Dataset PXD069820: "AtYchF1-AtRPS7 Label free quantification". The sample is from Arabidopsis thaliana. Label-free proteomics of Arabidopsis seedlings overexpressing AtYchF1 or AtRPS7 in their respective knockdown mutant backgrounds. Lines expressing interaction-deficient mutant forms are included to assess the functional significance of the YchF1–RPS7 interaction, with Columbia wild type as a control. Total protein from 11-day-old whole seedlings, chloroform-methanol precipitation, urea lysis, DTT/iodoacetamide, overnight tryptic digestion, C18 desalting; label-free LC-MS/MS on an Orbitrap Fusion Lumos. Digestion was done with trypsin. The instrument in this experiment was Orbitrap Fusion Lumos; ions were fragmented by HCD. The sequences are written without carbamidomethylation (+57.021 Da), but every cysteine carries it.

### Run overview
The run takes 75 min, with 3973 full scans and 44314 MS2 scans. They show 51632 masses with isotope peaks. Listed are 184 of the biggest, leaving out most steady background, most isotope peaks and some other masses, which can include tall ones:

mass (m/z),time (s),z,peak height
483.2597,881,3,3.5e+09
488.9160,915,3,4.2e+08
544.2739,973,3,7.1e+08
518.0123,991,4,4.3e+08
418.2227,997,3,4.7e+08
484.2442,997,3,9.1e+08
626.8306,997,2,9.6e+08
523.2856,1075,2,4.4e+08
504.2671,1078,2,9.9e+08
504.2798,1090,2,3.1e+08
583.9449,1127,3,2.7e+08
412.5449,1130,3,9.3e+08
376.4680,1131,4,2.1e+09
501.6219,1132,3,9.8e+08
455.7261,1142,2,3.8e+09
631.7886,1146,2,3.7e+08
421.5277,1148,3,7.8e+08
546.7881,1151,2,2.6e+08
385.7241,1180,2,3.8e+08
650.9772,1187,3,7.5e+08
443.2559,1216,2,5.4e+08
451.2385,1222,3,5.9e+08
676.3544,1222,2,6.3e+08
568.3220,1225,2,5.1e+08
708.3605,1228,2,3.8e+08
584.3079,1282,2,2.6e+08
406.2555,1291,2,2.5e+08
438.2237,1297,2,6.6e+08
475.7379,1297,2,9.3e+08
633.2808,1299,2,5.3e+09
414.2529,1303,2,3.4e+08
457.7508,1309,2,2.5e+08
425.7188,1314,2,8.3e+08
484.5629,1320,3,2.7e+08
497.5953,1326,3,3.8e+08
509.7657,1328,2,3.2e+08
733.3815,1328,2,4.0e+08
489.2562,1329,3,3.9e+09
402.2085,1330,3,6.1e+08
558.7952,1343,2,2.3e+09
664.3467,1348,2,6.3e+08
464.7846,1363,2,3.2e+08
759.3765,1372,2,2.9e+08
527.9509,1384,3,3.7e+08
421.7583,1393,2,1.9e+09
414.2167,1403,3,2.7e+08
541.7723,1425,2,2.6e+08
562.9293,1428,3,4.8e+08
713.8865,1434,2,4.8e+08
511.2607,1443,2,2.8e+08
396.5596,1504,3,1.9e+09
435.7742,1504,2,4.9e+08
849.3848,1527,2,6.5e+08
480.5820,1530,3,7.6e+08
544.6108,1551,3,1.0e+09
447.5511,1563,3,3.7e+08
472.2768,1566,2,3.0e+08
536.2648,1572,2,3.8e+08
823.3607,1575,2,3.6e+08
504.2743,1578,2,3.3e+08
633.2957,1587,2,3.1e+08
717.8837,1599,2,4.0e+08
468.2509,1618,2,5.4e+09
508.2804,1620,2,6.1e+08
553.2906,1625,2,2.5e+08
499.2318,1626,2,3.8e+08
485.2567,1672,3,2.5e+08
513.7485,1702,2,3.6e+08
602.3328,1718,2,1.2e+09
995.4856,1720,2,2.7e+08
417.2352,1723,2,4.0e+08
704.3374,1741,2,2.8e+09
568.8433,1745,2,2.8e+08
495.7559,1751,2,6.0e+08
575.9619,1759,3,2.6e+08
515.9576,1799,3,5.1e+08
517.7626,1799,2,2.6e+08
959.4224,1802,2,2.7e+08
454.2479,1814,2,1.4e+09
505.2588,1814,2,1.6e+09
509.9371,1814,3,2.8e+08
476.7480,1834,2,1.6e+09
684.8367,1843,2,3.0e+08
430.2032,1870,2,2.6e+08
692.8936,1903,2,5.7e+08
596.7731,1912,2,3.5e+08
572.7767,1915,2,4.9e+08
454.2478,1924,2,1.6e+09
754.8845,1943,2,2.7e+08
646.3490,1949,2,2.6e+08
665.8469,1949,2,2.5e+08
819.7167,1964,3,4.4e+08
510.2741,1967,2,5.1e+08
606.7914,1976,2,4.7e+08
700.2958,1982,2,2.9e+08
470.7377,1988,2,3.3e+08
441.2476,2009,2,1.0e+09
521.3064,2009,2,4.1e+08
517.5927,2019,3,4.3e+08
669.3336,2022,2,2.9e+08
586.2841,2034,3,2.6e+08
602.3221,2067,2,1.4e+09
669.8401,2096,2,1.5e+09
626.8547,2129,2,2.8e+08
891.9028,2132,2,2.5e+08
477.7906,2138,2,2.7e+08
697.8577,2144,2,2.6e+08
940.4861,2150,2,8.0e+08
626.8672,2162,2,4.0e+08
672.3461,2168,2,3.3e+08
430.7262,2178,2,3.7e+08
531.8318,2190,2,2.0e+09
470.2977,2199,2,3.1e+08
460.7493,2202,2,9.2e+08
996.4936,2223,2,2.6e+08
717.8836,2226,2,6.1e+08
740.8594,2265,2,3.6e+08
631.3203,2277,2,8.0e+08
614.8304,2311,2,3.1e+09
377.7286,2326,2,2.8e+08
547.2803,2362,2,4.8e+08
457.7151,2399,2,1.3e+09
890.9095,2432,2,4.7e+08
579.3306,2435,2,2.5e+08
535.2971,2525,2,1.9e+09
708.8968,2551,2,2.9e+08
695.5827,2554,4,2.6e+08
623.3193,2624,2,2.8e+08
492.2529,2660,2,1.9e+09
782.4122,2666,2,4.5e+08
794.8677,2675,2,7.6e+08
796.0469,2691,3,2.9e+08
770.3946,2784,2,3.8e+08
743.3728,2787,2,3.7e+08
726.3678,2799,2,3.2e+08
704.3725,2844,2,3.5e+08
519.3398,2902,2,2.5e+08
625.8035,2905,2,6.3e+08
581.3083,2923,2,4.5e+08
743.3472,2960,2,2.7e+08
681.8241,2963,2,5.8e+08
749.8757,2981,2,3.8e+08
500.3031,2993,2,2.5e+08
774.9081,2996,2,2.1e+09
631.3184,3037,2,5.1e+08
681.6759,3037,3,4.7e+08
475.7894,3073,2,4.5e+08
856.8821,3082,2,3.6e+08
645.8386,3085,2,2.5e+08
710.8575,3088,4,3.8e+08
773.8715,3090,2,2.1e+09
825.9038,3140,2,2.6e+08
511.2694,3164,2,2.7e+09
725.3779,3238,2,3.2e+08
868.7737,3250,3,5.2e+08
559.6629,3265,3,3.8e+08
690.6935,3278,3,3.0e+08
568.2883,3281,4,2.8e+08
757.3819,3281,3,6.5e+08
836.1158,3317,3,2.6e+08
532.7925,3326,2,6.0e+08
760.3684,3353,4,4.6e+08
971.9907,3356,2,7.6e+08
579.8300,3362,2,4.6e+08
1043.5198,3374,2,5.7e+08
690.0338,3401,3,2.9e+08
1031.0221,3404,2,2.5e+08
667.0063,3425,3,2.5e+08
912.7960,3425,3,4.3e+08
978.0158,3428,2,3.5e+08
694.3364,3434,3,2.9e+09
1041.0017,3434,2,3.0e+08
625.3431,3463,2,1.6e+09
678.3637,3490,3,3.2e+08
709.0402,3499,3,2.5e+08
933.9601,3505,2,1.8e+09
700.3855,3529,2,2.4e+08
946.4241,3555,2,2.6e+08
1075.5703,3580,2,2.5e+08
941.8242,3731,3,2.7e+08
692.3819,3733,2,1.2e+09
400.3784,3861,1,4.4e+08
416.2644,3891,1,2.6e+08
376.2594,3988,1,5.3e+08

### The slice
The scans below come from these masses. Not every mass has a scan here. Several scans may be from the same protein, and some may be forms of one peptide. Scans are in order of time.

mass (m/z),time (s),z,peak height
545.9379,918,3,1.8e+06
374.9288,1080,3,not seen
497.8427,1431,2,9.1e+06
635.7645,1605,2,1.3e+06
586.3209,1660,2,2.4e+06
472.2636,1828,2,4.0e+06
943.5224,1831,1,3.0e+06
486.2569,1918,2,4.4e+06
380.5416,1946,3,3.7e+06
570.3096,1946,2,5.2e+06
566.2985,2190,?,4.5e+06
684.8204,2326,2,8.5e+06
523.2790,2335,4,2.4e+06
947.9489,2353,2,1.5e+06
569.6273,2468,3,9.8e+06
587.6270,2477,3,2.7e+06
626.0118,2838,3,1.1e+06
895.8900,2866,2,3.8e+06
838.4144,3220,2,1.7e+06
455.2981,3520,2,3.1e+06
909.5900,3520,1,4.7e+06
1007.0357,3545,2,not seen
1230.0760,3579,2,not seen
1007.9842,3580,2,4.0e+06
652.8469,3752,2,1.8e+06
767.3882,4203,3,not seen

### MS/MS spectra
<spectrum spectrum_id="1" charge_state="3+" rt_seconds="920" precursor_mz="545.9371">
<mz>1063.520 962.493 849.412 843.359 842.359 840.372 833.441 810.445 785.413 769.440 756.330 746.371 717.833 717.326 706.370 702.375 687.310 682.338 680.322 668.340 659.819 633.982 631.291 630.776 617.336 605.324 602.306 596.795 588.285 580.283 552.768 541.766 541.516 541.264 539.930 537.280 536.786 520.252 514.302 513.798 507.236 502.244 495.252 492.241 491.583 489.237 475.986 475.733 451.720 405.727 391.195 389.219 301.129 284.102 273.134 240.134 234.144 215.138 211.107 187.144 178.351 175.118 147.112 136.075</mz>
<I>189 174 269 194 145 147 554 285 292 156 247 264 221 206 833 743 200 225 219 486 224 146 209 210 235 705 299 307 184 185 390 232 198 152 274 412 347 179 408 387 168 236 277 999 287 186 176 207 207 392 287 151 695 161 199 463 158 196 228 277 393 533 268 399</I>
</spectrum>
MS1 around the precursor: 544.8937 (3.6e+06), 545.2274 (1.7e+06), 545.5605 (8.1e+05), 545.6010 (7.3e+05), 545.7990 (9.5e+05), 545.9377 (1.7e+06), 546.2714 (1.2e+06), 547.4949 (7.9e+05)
Peak identities:
175.118: y1
391.195: y3
492.241: y4
605.324: y5
706.370: y6
1063.520: y9
668.340: y12^2
491.583: y13^3
301.129: b2
659.819: y12-NH3^2
507.236: b9-H2O^2
273.134: a2
539.930: parent-H2O^3
136.075: Y immonium
Putative peptide: YHSGKDELTITSER (confidence 99%)
Protein: a variant or close relative of hypothetical protein (AT9943_LOCUS16255, A0A7G2EZI5)

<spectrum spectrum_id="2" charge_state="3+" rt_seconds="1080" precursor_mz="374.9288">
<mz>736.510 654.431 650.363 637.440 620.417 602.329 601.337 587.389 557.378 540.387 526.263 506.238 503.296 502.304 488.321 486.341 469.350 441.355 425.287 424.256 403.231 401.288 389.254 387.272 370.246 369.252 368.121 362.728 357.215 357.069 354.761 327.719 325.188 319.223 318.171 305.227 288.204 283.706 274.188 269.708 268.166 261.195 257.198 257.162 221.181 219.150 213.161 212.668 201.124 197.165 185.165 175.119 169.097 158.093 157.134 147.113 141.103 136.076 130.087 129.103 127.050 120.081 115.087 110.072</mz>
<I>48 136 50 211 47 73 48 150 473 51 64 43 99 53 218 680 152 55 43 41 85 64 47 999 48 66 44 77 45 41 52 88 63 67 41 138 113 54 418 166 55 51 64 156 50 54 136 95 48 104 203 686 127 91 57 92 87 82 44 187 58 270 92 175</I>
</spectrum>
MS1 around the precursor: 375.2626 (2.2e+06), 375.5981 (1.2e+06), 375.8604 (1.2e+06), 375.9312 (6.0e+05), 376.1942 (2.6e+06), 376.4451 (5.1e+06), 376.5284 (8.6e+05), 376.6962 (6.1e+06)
Peak identities:
175.119: y1
274.188: y2
387.272: y3
486.341: y4
557.378: y5
654.431: y6
327.719: y6^2
257.198: b2
129.103: b2^2
469.350: b4
283.706: b5^2
637.440: b6
319.223: b6^2
736.510: b7
158.093: y1-NH3
257.162: y2-NH3
370.246: y3-NH3
620.417: b6-NH3
441.355: a4
369.252: parent-NH3^3
141.103: PA-CO internal
169.097: PA internal
185.165: VL-CO internal
213.161: VL internal
268.166: PAV internal
Putative peptide: KKVLPAVIVR (confidence 99%)
Protein: Large ribosomal subunit protein uL14x/uL14z/uL14y (RPL23A, P49690)

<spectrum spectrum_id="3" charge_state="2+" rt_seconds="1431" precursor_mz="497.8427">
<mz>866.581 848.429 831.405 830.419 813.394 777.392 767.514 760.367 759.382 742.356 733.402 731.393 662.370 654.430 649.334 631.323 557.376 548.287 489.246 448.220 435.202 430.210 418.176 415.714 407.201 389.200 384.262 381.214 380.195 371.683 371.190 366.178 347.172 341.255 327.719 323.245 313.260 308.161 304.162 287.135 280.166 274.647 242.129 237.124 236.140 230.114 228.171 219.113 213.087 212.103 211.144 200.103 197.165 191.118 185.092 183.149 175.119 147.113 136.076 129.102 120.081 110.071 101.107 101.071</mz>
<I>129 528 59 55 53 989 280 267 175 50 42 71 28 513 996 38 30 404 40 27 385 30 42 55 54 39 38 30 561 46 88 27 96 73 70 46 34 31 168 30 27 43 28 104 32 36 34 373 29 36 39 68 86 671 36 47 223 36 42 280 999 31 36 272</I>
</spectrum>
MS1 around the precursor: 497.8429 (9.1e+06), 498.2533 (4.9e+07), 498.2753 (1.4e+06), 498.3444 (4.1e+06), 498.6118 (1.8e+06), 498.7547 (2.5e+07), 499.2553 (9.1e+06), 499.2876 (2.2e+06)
Relative to scan 2, this peptide measures about 128.09 Da lighter. Recurring here: that scan's y1, y5, y6 and y6^2. Moved by the same mass: that scan's b4 to 341.255 (b3 here).
Peak identities:
175.119: y1
557.376: y5
654.430: y6
327.719: y6^2
767.514: y7
384.262: y7^2
866.581: y8
228.171: b2
341.255: b3
211.144: b2-NH3
323.245: b3-H2O
101.107: a1
313.260: a3
Putative peptide: KVLPAVIVR (confidence 90%)
Protein: Large ribosomal subunit protein uL14x/uL14z/uL14y (RPL23A, P49690)
Another precursor seems to contribute: FAQTLMER, charge 2, m/z 498.25; its peaks: b2 219.113, y2 304.162, b3 347.172, y3 435.202, b4 448.220, y4 548.287, y5 649.334, y6 777.392, y7 848.429

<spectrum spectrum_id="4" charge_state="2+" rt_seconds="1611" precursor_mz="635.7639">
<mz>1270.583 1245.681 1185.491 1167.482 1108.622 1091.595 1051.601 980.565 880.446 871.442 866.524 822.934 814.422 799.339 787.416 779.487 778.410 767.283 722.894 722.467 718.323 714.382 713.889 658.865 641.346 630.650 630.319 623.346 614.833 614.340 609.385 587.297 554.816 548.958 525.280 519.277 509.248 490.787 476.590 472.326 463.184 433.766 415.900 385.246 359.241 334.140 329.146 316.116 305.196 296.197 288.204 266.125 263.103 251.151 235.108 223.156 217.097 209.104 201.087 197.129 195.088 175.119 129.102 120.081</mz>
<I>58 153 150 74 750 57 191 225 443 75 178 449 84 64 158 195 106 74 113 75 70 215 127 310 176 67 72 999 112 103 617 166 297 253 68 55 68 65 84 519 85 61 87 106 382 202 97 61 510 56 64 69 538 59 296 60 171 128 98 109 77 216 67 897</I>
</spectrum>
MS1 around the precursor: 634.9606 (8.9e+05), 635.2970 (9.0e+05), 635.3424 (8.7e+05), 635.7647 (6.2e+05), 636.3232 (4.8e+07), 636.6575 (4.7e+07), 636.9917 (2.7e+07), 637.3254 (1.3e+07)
Peak identities:
175.119: y1
767.283: y6
120.081: F immonium
Putative peptide: FNELGDMCER (confidence 60%)
Protein: hypothetical protein (AT9943_LOCUS16255, A0A7G2EZI5), if the peptide is right
Another precursor seems to contribute: FDAEQAHGANSGIHIALR, charge 3, m/z 636.32; its peaks: b2 263.103, y2 288.204, b3 334.140, y3 359.241, b4 463.184, y4 472.326, y5 609.385, y6 722.467, y7 779.487, b7 799.339, y8 866.524, y9 980.565, y10 1051.601, y11 1108.622, b12 1185.491, y12 1245.681

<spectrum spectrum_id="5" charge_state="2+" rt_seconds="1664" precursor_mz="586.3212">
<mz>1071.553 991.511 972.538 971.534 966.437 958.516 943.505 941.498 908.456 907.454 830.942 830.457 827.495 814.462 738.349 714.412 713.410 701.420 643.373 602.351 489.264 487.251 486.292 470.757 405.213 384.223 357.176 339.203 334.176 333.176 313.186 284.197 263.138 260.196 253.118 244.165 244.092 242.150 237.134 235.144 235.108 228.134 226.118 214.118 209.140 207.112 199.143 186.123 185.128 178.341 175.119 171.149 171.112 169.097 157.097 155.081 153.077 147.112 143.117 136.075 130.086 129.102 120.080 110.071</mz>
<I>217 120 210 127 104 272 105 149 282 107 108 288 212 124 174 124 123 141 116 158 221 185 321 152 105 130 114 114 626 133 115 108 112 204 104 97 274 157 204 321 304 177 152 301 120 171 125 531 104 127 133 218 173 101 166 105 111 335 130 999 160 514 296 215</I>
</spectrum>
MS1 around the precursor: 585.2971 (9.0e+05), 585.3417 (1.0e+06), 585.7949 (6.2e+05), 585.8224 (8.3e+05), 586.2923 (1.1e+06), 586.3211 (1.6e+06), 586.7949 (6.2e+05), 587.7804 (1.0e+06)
Peak identities:
147.112: y1
333.176: y3
489.264: y5
602.351: y6
701.420: y7
830.457: y8
958.516: y9
214.118: b2
129.102: y1-H2O
130.086: y1-NH3
941.498: y9-NH3
470.757: y9-H2O^2
186.123: a2
357.176: VQE internal
Putative peptide: NVQEVLGVGEK (confidence 99%)
Protein: 25.3 kDa vesicle transport protein SEC22-1 (SEC221, Q94AU2)

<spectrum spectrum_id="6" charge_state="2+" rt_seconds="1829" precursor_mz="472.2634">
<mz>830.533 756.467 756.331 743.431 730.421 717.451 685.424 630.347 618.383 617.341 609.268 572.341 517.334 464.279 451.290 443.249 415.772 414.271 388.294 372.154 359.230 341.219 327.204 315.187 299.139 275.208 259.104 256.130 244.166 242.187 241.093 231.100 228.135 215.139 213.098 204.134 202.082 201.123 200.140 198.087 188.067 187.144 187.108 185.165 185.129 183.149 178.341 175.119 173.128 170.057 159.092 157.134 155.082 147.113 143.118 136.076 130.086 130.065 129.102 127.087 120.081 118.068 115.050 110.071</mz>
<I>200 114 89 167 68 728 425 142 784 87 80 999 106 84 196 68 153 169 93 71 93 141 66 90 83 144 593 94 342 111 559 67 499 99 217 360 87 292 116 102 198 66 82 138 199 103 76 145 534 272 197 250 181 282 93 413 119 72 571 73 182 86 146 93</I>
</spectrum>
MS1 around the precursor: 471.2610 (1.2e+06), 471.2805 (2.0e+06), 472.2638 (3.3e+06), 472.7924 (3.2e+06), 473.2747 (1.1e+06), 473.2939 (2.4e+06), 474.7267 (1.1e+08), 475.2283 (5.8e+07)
Peak identities:
147.113: y1
204.134: y2
414.271: y4
572.341: y6
685.424: y7
756.467: y8
188.067: b2
259.104: b3
129.102: y1-H2O
130.086: y1-NH3
187.108: y2-NH3
170.057: b2-H2O
241.093: b3-H2O
256.130: TGP internal
Putative peptide: [Carbamyl]-GSAITGPIGK (confidence 85%)
Protein: Large ribosomal subunit protein uL14x/uL14z/uL14y (RPL23A, P49690)

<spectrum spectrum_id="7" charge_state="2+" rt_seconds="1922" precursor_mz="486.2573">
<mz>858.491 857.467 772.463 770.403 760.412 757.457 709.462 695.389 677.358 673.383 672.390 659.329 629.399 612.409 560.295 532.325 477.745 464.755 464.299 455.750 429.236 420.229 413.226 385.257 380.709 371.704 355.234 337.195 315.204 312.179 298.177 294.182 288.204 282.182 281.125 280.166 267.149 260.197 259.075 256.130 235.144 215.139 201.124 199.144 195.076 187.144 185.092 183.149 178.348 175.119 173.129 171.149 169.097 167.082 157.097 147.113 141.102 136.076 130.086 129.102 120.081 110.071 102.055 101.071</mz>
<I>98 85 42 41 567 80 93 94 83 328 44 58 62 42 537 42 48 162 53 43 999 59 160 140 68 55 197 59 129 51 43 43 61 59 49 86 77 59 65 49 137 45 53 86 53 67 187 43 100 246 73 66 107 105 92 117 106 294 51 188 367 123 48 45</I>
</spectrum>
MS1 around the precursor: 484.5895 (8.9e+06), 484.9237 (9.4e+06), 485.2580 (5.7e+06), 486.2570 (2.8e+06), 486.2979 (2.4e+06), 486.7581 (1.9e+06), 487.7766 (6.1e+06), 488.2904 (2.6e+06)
Peak identities:
175.119: y1
760.412: y6
380.709: y6^2
857.467: y7
429.236: y7^2
371.704: y6-H2O^2
420.229: y7-H2O^2
195.076: b2-NH3
477.745: parent-NH3^2
282.182: PLA internal
Putative peptide: NPLAWNTR (confidence 80%)
Protein: Probable serine/threonine-protein kinase PBL6 (PBL6, Q9SIB6), if the peptide is right

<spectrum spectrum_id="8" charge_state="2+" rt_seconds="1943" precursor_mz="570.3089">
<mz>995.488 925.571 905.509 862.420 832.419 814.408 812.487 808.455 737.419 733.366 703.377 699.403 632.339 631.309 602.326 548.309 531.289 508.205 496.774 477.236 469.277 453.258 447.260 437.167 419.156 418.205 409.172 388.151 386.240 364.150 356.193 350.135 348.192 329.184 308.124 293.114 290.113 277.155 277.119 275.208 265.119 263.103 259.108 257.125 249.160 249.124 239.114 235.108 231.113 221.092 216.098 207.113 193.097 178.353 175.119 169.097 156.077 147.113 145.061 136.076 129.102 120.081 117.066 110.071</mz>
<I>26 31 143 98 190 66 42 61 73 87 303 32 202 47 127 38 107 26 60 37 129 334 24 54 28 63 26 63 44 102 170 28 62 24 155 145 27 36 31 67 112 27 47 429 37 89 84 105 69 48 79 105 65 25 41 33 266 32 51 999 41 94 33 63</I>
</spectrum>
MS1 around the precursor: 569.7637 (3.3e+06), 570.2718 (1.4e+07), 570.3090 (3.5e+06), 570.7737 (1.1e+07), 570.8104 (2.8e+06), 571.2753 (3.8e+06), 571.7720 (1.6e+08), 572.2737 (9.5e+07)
Peak identities:
147.113: y1
275.208: y2
737.419: y6
808.455: y7
905.509: y8
453.258: y8^2
496.774: y9^2
235.108: b2
129.102: y1-H2O
207.113: a2
120.081: F immonium
Putative peptide: FSPASFLDKK (confidence 99%)
Protein: Diaminopimelate epimerase, chloroplastic (DAPF, Q9LFG2)
Another precursor seems to contribute: EFEMALQDR, charge 2, m/z 569.76; its peaks: y1 175.119, b2 277.119, y3 418.205, y4 531.289, y5 602.326, y6 733.366

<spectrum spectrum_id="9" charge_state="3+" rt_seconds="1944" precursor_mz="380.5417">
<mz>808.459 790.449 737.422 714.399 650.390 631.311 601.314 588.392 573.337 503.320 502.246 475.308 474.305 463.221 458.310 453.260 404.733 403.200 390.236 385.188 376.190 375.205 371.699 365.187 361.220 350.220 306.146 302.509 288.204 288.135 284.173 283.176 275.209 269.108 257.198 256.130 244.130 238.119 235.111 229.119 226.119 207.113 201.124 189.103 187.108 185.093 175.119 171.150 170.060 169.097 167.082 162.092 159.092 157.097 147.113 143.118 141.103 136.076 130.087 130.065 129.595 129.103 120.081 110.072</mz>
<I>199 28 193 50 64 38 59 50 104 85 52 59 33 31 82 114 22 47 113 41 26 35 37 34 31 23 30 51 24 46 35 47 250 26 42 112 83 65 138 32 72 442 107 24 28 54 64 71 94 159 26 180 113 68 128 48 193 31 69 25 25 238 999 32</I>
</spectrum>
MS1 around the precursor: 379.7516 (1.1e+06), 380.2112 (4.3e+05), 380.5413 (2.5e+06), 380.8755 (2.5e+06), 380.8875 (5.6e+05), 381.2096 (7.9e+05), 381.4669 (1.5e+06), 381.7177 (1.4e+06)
The same neutral mass as scan 8, in a different charge state and at about the same time. Shared peaks include that scan's b2, y1, y2, y6, y7 and y8^2.
Peak identities:
147.113: y1
275.209: y2
390.236: y3
503.320: y4
650.390: y5
737.422: y6
808.459: y7
404.733: y7^2
453.260: y8^2
302.509: y8^3
235.111: b2
403.200: b4
129.103: y1-H2O
130.087: y1-NH3
257.198: y2-H2O
129.595: y2-NH3^2
187.108: y3-NH3^2
790.449: y7-H2O
385.188: b4-H2O
207.113: a2
375.205: a4
141.103: PA-CO internal
157.097: SP-CO internal
167.082: SP-H2O internal
169.097: PA internal
185.093: SP internal
201.124: LD-CO internal
229.119: LD internal
238.119: SPA-H2O internal
244.130: DK internal
256.130: SPA internal
288.135: ASF-H2O internal
306.146: ASF internal
376.190: FLD internal
463.221: SFLD internal
631.311: PASFLD internal
120.081: F immonium
Putative peptide: FSPASFLDKK (confidence 99%)
Protein: Diaminopimelate epimerase, chloroplastic (DAPF, Q9LFG2)

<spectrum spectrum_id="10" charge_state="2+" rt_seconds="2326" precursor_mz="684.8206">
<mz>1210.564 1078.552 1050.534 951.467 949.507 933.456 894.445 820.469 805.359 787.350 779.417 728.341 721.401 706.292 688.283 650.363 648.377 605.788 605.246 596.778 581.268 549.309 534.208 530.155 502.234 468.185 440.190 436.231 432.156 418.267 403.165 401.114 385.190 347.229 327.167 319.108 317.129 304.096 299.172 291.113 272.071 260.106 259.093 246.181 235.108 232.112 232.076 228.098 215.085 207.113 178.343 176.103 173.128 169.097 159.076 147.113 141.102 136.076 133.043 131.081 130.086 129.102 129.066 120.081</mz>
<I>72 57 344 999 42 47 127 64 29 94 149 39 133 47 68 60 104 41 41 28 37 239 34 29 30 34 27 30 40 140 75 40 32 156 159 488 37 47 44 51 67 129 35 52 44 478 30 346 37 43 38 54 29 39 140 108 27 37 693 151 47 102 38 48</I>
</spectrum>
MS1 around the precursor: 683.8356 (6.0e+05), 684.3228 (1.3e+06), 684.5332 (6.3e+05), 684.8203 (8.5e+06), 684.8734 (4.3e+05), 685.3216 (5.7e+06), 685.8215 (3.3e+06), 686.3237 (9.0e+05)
Peak identities:
147.113: y1
246.181: y2
347.229: y3
418.267: y4
549.309: y5
648.377: y6
779.417: y7
894.445: y8
951.467: y9
1050.534: y10
1210.564: y11
605.788: y11^2
159.076: b2
319.108: b3
129.102: y1-H2O
130.086: y1-NH3
933.456: y9-H2O
596.778: y11-H2O^2
131.081: a2
291.113: a3
232.076: AC internal
232.112: CV-CO internal
260.106: CV internal
304.096: GDM internal
317.129: CVG internal
403.165: VGDM internal
432.156: CVGD internal
133.043: C(cam) immonium
Putative peptide: SACVGDMVMATVK (confidence 99%)
Protein: Large ribosomal subunit protein uL14x/uL14z/uL14y (RPL23A, P49690)

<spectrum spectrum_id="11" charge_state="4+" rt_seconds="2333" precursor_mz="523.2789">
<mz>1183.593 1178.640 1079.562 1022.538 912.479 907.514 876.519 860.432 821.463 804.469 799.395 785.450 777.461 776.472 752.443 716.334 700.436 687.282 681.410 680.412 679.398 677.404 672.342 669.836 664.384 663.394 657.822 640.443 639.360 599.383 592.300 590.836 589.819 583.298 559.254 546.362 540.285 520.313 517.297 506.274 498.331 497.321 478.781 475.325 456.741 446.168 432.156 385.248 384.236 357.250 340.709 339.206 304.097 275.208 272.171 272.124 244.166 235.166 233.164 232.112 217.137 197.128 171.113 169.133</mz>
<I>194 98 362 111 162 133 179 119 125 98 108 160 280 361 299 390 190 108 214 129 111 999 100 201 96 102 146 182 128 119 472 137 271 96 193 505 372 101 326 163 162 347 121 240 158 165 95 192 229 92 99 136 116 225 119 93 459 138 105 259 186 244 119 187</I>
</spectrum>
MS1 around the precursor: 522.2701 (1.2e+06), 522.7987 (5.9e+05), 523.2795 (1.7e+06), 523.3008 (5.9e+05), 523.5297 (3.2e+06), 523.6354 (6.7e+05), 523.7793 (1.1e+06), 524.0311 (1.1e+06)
Peak identities:
275.208: y2
475.325: y4
546.362: y5
677.404: y6
339.206: y6^2
776.472: y7
907.514: y8
1022.538: y9
1079.562: y10
540.285: y10^2
1178.640: y11
589.819: y11^2
669.836: y12^2
384.236: b3
497.321: b4
681.410: b6
752.443: b7
912.479: b8
456.741: b8^2
506.274: b9^2
1183.593: b11
592.300: b11^2
657.822: b12^2
357.250: y3-NH3
663.394: b6-H2O
664.384: b6-NH3
583.298: b11-H2O^2
799.395: b15-H2O^2
272.124: VGD internal
304.097: GDM internal
432.156: CVGD internal
Putative peptide: LNRLPSACVGDMVMATVKK (confidence 99%)
Protein: Large ribosomal subunit protein uL14x/uL14z/uL14y (RPL23A, P49690)

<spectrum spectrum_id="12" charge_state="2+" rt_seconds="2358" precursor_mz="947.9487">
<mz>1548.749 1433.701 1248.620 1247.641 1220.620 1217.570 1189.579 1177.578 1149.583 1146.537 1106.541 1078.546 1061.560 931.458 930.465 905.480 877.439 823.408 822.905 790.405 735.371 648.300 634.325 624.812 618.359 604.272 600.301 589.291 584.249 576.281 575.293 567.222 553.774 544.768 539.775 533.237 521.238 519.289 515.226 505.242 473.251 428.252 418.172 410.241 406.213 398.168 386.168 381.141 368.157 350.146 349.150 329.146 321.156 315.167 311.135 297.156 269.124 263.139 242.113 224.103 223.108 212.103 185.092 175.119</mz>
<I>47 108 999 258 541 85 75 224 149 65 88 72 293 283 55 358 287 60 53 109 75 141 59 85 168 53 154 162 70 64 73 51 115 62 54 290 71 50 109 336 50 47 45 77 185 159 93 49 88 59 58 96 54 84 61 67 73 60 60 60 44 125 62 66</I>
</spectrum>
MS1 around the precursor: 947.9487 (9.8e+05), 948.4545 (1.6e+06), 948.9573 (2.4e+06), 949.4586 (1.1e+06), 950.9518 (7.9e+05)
Peak identities:
175.119: y1
519.289: y5
618.359: y6
790.405: y8
877.439: y9
1061.560: y11
1247.641: y12
1433.701: y14
822.905: y16^2
930.465: y10-H2O
931.458: y10-NH3
223.108: a2
269.124: PNG internal
398.168: PNGE internal
584.249: PNGEW internal
823.408: y16^2+i
Putative peptide: YSPNGEWIASGDVSGTVR (confidence 99%)
Protein: Actin-interacting protein 1-2 (AIP1-2, Q9LV35)

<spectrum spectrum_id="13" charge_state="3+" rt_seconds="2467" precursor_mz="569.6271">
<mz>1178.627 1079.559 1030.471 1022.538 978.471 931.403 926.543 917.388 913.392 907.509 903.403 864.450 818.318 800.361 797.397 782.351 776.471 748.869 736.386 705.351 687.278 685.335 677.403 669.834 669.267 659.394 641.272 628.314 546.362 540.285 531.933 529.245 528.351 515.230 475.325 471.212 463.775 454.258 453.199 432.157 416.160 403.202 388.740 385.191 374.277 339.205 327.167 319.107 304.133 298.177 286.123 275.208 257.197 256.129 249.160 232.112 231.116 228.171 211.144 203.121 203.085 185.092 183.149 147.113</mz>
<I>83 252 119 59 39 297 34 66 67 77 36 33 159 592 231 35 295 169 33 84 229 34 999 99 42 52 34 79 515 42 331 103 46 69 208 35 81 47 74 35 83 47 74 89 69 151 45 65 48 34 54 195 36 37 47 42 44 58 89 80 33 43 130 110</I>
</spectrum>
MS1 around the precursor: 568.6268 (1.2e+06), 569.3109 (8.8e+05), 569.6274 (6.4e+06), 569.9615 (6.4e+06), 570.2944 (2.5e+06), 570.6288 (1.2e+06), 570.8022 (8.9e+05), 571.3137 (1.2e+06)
Relative to scan 11, the neutral mass is about 383.23 Da lighter. Recurring here: scan 11's y6^2, y7, y8, y9, y10, y10^2, y11 and y12^2. Shifted by that mass: scan 11's b6 to 298.177 (b3 here), b8 to 529.245 (b5 here), b11 to 800.361 (b8 here).
Peak identities:
147.113: y1
275.208: y2
374.277: y3
475.325: y4
546.362: y5
677.403: y6
339.205: y6^2
776.471: y7
388.740: y7^2
907.509: y8
454.258: y8^2
1022.538: y9
1079.559: y10
540.285: y10^2
1178.627: y11
669.834: y12^2
705.351: y13^2
748.869: y14^2
797.397: y15^2
531.933: y15^3
211.144: b2
298.177: b3
529.245: b5
628.314: b6
685.335: b7
800.361: b8
931.403: b9
1030.471: b10
257.197: y2-H2O
528.351: y5-H2O
659.394: y6-H2O
782.351: b8-H2O
913.392: b9-H2O
183.149: a2
903.403: a9
185.092: PS internal
203.085: MA internal
203.121: MV-CO internal
228.171: VK internal
231.116: MV internal
256.129: PSA internal
286.123: MAT-H2O internal
304.133: MAT internal
319.107: SAC internal
403.202: VMAT internal
416.160: PSAC internal
432.157: CVGD internal
515.230: PSACV internal
Putative peptide: LPSACVGDMVMATVKK (confidence 99%)
Protein: Large ribosomal subunit protein uL14x/uL14z/uL14y (RPL23A, P49690)

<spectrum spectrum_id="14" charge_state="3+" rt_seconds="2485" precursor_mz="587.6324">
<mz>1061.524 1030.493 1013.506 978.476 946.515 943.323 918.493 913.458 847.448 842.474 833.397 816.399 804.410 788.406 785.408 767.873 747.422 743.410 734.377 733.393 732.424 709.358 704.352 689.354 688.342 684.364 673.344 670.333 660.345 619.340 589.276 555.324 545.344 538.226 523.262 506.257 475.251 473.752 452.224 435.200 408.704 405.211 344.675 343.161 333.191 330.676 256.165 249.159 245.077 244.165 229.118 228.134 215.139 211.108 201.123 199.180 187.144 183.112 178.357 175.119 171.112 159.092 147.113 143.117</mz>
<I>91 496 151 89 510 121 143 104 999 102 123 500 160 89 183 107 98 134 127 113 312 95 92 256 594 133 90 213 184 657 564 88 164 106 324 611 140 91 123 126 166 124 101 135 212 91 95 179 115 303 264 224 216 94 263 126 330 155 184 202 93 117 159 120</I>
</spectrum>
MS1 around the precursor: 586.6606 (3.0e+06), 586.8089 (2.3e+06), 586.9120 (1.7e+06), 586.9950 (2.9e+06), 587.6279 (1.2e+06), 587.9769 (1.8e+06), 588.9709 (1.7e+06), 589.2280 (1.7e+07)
Peak identities:
175.119: y1
785.408: y6
228.134: b2
343.161: b3
211.108: b2-NH3
Putative peptide: LNDELYEVHQIMTR (confidence 45%)
Protein: 25.3 kDa vesicle transport protein SEC22-1 (SEC221, Q94AU2), if the peptide is right

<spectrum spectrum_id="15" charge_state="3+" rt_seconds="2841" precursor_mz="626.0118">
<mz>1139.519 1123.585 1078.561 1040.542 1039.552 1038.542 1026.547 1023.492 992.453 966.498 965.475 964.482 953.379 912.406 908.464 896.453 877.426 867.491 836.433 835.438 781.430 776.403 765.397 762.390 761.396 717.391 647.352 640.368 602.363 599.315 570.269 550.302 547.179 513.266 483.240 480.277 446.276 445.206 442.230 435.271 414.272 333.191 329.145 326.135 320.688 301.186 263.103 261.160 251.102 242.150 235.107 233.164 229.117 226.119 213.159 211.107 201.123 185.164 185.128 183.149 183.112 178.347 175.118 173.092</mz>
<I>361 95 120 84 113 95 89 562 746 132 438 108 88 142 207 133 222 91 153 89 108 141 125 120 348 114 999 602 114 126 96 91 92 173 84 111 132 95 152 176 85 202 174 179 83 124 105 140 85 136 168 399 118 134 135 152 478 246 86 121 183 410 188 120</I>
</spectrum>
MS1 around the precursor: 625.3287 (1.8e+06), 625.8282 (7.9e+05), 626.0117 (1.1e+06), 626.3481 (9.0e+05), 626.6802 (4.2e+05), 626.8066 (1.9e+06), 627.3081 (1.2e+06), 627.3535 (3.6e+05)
Peak identities:
301.186: y3
414.272: y4
640.368: y6
320.688: y6^2
867.491: y8
781.430: b8
896.453: b9
1123.585: b11
1078.561: y10-NH3
550.302: b6-NH3
Putative peptide: GGPNLKVDDLNLPEIGPK (confidence 90%)
Protein: Diaminopimelate epimerase, chloroplastic (DAPF, Q9LFG2)
Another precursor seems to contribute: EVDFNPDFIR, charge 2, m/z 626.31; its peaks: y1 175.118, b2 229.117, y3 435.271, y5 647.352, y6 761.396, y7 908.464, y8 1023.492

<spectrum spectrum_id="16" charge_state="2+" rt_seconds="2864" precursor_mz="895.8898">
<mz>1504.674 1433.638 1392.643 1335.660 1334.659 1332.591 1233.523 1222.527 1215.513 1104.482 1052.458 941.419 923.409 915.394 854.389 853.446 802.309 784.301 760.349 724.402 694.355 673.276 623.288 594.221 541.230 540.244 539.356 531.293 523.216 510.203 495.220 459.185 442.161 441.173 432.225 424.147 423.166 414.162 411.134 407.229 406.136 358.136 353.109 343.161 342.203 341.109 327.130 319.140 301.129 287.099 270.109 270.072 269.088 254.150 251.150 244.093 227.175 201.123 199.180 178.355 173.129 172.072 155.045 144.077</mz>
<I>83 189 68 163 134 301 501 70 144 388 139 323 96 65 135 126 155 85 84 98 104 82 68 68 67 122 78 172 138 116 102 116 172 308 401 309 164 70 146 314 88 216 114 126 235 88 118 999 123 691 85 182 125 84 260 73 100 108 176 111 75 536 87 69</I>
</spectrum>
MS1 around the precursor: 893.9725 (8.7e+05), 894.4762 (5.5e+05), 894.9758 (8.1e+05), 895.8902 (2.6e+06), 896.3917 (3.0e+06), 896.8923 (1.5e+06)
Peak identities:
319.140: y2
432.225: y3
531.293: y4
694.355: y5
854.389: y6
941.419: y7
1104.482: y8
1233.523: y9
1332.591: y10
1433.638: y11
1504.674: y12
172.072: b2
287.099: b3
358.136: b4
459.185: b5
301.129: y2-H2O
923.409: y7-H2O
1215.513: y9-H2O
155.045: b2-NH3
269.088: b3-H2O
270.072: b3-NH3
341.109: b4-NH3
441.173: b5-H2O
442.161: b5-NH3
540.244: b6-H2O
541.230: b6-NH3
144.077: a2
173.129: TV-CO internal
201.123: TV internal
244.093: GDA internal
251.150: LH internal
411.134: YSC internal
510.203: SCYV internal
Putative peptide: NGDATVEYSCYVLHY (confidence 99%)
Protein: Dirigent protein 20 (DIR20, Q9C891)

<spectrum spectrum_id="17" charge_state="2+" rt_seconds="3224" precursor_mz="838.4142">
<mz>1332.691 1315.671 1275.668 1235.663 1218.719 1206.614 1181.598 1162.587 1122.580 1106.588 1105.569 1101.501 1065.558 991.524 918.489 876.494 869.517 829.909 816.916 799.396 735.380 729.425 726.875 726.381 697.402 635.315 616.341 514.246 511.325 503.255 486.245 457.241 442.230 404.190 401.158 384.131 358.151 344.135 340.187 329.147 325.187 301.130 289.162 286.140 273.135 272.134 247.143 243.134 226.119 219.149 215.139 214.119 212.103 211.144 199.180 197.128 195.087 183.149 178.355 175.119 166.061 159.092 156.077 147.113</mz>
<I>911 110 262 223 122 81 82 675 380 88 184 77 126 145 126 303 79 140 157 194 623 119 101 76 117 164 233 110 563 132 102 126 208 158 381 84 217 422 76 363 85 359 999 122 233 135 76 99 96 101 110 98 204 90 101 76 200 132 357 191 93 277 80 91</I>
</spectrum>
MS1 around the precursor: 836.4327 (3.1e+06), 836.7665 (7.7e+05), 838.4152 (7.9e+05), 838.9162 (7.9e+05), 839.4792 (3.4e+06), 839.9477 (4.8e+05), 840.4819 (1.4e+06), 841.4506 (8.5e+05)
Peak identities:
175.119: y1
289.162: y2
404.190: y3
503.255: y4
616.341: y5
729.425: y6
876.494: y7
991.524: y8
1105.569: y9
1162.587: y10
1275.668: y11
1332.691: y12
735.380: y13^2
344.135: b2
401.158: b3
514.246: b4
272.134: y2-NH3
1315.671: y12-NH3
726.381: y13-H2O^2
486.245: a4
195.087: HG internal
329.147: VDN internal
442.230: LVDN internal
Putative peptide: [Carbamyl]-YHGLGNDFILVDNR (confidence 90%)
Protein: Diaminopimelate epimerase, chloroplastic (DAPF, Q9LFG2)

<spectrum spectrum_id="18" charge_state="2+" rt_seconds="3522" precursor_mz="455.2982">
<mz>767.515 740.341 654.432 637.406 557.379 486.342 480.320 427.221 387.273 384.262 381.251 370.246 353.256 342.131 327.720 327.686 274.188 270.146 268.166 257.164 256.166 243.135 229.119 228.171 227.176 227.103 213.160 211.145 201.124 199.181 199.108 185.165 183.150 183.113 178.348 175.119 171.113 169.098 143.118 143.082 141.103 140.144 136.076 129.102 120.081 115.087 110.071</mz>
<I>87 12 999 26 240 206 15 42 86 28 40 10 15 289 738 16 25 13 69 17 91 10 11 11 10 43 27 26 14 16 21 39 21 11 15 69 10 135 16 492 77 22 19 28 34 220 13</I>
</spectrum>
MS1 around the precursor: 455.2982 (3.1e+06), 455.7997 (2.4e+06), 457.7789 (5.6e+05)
Compared with scan 3, the neutral mass is about 85.09 Da lighter. Recurring here: scan 3's y1, y5, y6, y6^2, y7 and y7^2. Shifted by that mass: scan 3's b2 to 143.082 (b1 here), b3 to 256.166 (b2 here).
Peak identities:
175.119: y1
274.188: y2
387.273: y3
486.342: y4
557.379: y5
654.432: y6
327.720: y6^2
767.515: y7
384.262: y7^2
143.082: b1
256.166: b2
257.164: y2-NH3
370.246: y3-NH3
637.406: y6-NH3
115.087: a1
228.171: a2
141.103: PA-CO internal
143.118: AV-CO internal
169.098: PA internal
171.113: AV internal
183.150: LP-CO internal
185.165: VI-CO internal
211.145: LP internal
213.160: VI internal
268.166: PAV internal
381.251: LPAV internal
480.320: PAVIV internal
Putative peptide: [Carbamyl]-VLPAVIVR (confidence 90%)
Protein: Large ribosomal subunit protein uL14x/uL14z/uL14y (RPL23A, P49690)

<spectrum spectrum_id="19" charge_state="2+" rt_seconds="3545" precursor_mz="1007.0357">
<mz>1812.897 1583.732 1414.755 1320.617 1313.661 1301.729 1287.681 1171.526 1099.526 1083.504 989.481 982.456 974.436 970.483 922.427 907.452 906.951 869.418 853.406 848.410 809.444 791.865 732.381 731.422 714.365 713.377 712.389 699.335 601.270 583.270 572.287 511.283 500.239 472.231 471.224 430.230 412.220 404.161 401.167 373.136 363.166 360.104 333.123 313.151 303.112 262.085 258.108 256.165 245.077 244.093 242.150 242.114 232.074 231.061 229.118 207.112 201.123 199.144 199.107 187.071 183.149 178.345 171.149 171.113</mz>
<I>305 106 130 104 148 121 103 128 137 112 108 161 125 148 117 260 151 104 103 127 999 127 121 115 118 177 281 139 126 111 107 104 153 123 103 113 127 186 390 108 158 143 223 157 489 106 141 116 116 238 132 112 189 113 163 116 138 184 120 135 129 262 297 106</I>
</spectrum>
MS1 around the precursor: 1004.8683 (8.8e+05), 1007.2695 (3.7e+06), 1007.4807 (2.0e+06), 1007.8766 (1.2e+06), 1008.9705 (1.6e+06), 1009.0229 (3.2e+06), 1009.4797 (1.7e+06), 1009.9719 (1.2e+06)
Peak identities:
712.389: y6
809.444: y7
1287.681: y11
256.165: b2
Putative peptide: [Carbamyl]-VLQNDIDLLHPPPELEK (confidence 40%)
Protein: Small ribosomal subunit protein eS27w (RPS27D, Q8L953), if the peptide is right

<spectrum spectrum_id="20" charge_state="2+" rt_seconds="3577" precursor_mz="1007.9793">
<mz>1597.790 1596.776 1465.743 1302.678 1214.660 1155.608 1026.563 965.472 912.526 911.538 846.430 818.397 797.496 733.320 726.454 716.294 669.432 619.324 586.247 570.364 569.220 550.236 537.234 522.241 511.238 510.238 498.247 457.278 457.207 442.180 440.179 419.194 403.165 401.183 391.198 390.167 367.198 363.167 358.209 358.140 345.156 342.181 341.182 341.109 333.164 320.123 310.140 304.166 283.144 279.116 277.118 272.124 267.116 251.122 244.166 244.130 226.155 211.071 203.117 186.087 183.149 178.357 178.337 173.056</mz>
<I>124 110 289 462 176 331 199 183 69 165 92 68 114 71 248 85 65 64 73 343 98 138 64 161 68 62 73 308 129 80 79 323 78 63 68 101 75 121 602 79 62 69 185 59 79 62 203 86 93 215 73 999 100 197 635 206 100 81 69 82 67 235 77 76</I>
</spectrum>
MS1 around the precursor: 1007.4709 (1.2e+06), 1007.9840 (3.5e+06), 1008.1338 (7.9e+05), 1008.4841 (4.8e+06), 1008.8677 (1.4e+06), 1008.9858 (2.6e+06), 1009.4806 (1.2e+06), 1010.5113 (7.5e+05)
Peak identities:
244.166: y2
358.209: y3
457.278: y4
570.364: y5
669.432: y6
726.454: y7
797.496: y8
911.538: y9
1026.563: y10
1155.608: y11
1302.678: y12
1465.743: y13
1596.776: y14
173.056: b2
272.124: b3
419.194: b4
550.236: b5
226.155: y2-H2O
341.182: y3-NH3
401.183: b4-H2O
244.130: a3
391.198: a4
522.241: a5
186.087: NA internal
251.122: FM-CO internal
277.118: FE internal
279.116: FM internal
304.166: GVF internal
342.181: NAGV internal
358.140: DNAG internal
442.180: FMY internal
1597.790: y14+i
Putative peptide: DGVFMYFEDNAGVIVNPK (confidence 99%)
Protein: Large ribosomal subunit protein uL14x/uL14z/uL14y (RPL23A, P49690)

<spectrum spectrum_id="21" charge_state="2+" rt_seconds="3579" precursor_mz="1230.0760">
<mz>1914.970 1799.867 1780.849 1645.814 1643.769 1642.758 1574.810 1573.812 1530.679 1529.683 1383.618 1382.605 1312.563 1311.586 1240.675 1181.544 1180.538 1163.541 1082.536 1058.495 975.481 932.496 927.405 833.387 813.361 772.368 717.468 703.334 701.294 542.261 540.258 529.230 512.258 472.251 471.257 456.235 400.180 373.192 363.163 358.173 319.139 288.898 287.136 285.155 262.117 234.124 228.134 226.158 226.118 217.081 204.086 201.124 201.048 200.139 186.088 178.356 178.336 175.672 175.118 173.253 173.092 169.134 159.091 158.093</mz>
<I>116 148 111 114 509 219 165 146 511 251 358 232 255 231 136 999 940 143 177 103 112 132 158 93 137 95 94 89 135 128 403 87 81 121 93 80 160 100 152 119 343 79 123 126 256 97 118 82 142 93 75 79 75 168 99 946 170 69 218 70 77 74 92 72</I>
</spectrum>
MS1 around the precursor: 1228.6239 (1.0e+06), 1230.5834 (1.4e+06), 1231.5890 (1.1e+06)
Peak identities:
175.118: y1
540.258: y4
813.361: y7
927.405: y8
1180.538: y11
1311.586: y12
1382.605: y13
1529.683: y14
1642.758: y15
262.117: b2
319.139: b3
158.093: y1-NH3
1780.849: y17-H2O
529.230: b6-NH3
701.294: b8-NH3
234.124: a2
228.134: VGA internal
285.155: GVGA internal
1181.544: y11+i
1383.618: y13+i
Putative peptide: NFGVGADGVIFAMPGVNGTDYAMR (confidence 90%)
Protein: Diaminopimelate epimerase, chloroplastic (DAPF, Q9LFG2)

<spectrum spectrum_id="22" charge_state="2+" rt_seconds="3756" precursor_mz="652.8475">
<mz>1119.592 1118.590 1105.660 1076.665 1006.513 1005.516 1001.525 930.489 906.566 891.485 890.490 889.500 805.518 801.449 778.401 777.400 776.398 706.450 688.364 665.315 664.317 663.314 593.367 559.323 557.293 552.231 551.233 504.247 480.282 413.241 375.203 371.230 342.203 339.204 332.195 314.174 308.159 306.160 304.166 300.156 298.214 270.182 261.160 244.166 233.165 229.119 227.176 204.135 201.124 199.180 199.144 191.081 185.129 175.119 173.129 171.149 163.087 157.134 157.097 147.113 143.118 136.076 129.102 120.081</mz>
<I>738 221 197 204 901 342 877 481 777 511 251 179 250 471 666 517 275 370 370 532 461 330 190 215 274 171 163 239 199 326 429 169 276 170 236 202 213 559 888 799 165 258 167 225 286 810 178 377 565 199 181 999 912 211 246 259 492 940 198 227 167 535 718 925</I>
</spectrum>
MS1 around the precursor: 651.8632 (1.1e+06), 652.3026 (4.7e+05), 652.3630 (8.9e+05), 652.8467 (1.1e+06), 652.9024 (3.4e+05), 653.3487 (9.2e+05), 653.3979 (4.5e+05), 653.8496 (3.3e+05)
Peak identities:
147.113: y1
204.135: y2
332.195: y3
559.323: y5
688.364: y6
801.449: y7
930.489: y8
1001.525: y9
191.081: b1
304.166: b2
375.203: b3
504.247: b4
129.102: y1-H2O
163.087: a1
314.174: IAE internal
120.081: F immonium
Putative peptide: [Carbamyl]-FIAELENLQGK (confidence 90%)
Protein: Diaminopimelate epimerase, chloroplastic (DAPF, Q9LFG2)

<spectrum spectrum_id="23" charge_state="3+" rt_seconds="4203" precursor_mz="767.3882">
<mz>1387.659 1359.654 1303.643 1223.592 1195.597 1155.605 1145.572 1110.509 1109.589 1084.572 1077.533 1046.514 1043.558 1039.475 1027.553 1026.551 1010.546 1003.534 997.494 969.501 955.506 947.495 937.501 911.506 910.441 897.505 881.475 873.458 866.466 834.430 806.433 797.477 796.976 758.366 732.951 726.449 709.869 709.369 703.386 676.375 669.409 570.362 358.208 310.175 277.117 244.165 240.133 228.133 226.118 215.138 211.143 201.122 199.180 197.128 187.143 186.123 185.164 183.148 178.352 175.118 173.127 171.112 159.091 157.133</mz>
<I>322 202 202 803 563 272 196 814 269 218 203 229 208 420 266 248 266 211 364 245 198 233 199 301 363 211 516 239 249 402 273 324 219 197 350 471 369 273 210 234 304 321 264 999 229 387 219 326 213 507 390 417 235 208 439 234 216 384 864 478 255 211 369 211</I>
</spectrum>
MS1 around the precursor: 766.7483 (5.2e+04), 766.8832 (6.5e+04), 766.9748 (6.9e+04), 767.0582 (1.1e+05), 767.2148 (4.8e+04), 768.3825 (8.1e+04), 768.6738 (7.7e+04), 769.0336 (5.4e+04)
Peak identities:
244.165: y2
358.208: y3
570.362: y5
726.449: y7
797.477: y8
1026.551: y10
1155.605: y11
703.386: b6
834.430: b7
997.494: b8
806.433: a7
969.501: a8
1027.553: y10+i
Putative peptide: RKDGVFMYFEDNAGVIVNPK via the M+1 peak (confidence 70%) or RKDGVFMYFEDN[Deamidated]AGVIVNPK (confidence 15%)
Deamidation and a 13C precursor both add about 1 Da.
Protein: Large ribosomal subunit protein uL14x/uL14z/uL14y (RPL23A, P49690)

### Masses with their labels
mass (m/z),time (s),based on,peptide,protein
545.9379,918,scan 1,YHSGKDELTITSER,a variant or close relative of hypothetical protein (A0A7G2EZI5)
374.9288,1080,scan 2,KKVLPAVIVR,RPL23A
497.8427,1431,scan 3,KVLPAVIVR,RPL23A
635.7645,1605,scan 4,FNELGDMCER (uncertain),"hypothetical protein (A0A7G2EZI5), if the peptide is right"
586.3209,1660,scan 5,NVQEVLGVGEK,SEC221
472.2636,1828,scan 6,[Carbamyl]-GSAITGPIGK,RPL23A
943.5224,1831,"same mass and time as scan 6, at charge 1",[Carbamyl]-GSAITGPIGK,RPL23A
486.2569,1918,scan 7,NPLAWNTR (uncertain),"PBL6, if the peptide is right"
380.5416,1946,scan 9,FSPASFLDKK,DAPF
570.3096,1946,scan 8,FSPASFLDKK,DAPF
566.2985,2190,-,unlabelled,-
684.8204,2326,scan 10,SACVGDMVMATVK,RPL23A
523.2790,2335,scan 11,LNRLPSACVGDMVMATVKK,RPL23A
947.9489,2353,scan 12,YSPNGEWIASGDVSGTVR,AIP1-2
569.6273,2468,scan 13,LPSACVGDMVMATVKK,RPL23A
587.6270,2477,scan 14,LNDELYEVHQIMTR (only a guess),"SEC221, if the peptide is right"
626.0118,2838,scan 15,GGPNLKVDDLNLPEIGPK,DAPF
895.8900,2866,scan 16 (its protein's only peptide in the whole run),NGDATVEYSCYVLHY,DIR20 (rests on one peptide)
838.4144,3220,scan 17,[Carbamyl]-YHGLGNDFILVDNR,DAPF
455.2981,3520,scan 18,[Carbamyl]-VLPAVIVR,RPL23A
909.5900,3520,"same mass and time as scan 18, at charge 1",[Carbamyl]-VLPAVIVR,RPL23A
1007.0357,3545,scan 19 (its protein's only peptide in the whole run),[Carbamyl]-VLQNDIDLLHPPPELEK (only a guess),"RPS27D, if the peptide is right (rests on one peptide)"
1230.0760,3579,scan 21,NFGVGADGVIFAMPGVNGTDYAMR,DAPF
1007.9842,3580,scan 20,DGVFMYFEDNAGVIVNPK,RPL23A
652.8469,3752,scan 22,[Carbamyl]-FIAELENLQGK,DAPF
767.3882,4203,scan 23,RKDGVFMYFEDNAGVIVNPK via the M+1 peak (uncertain),RPL23A

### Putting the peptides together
- Scans 2, 3, 6, 10, 11, 13, 18, 20 and 23: 9 peptides of Large ribosomal subunit protein uL14x/uL14z/uL14y (RPL23A, P49690). These scans cover residues 49-67, 74-83, 90-109 and 114-123 of its 140 residues.
- Scans 8, 9, 15, 17, 21 and 22: 5 peptides of Diaminopimelate epimerase, chloroplastic (DAPF, Q9LFG2). These scans cover residues 64-73, 83-96, 115-138, 160-170 and 249-266 of its 362 residues.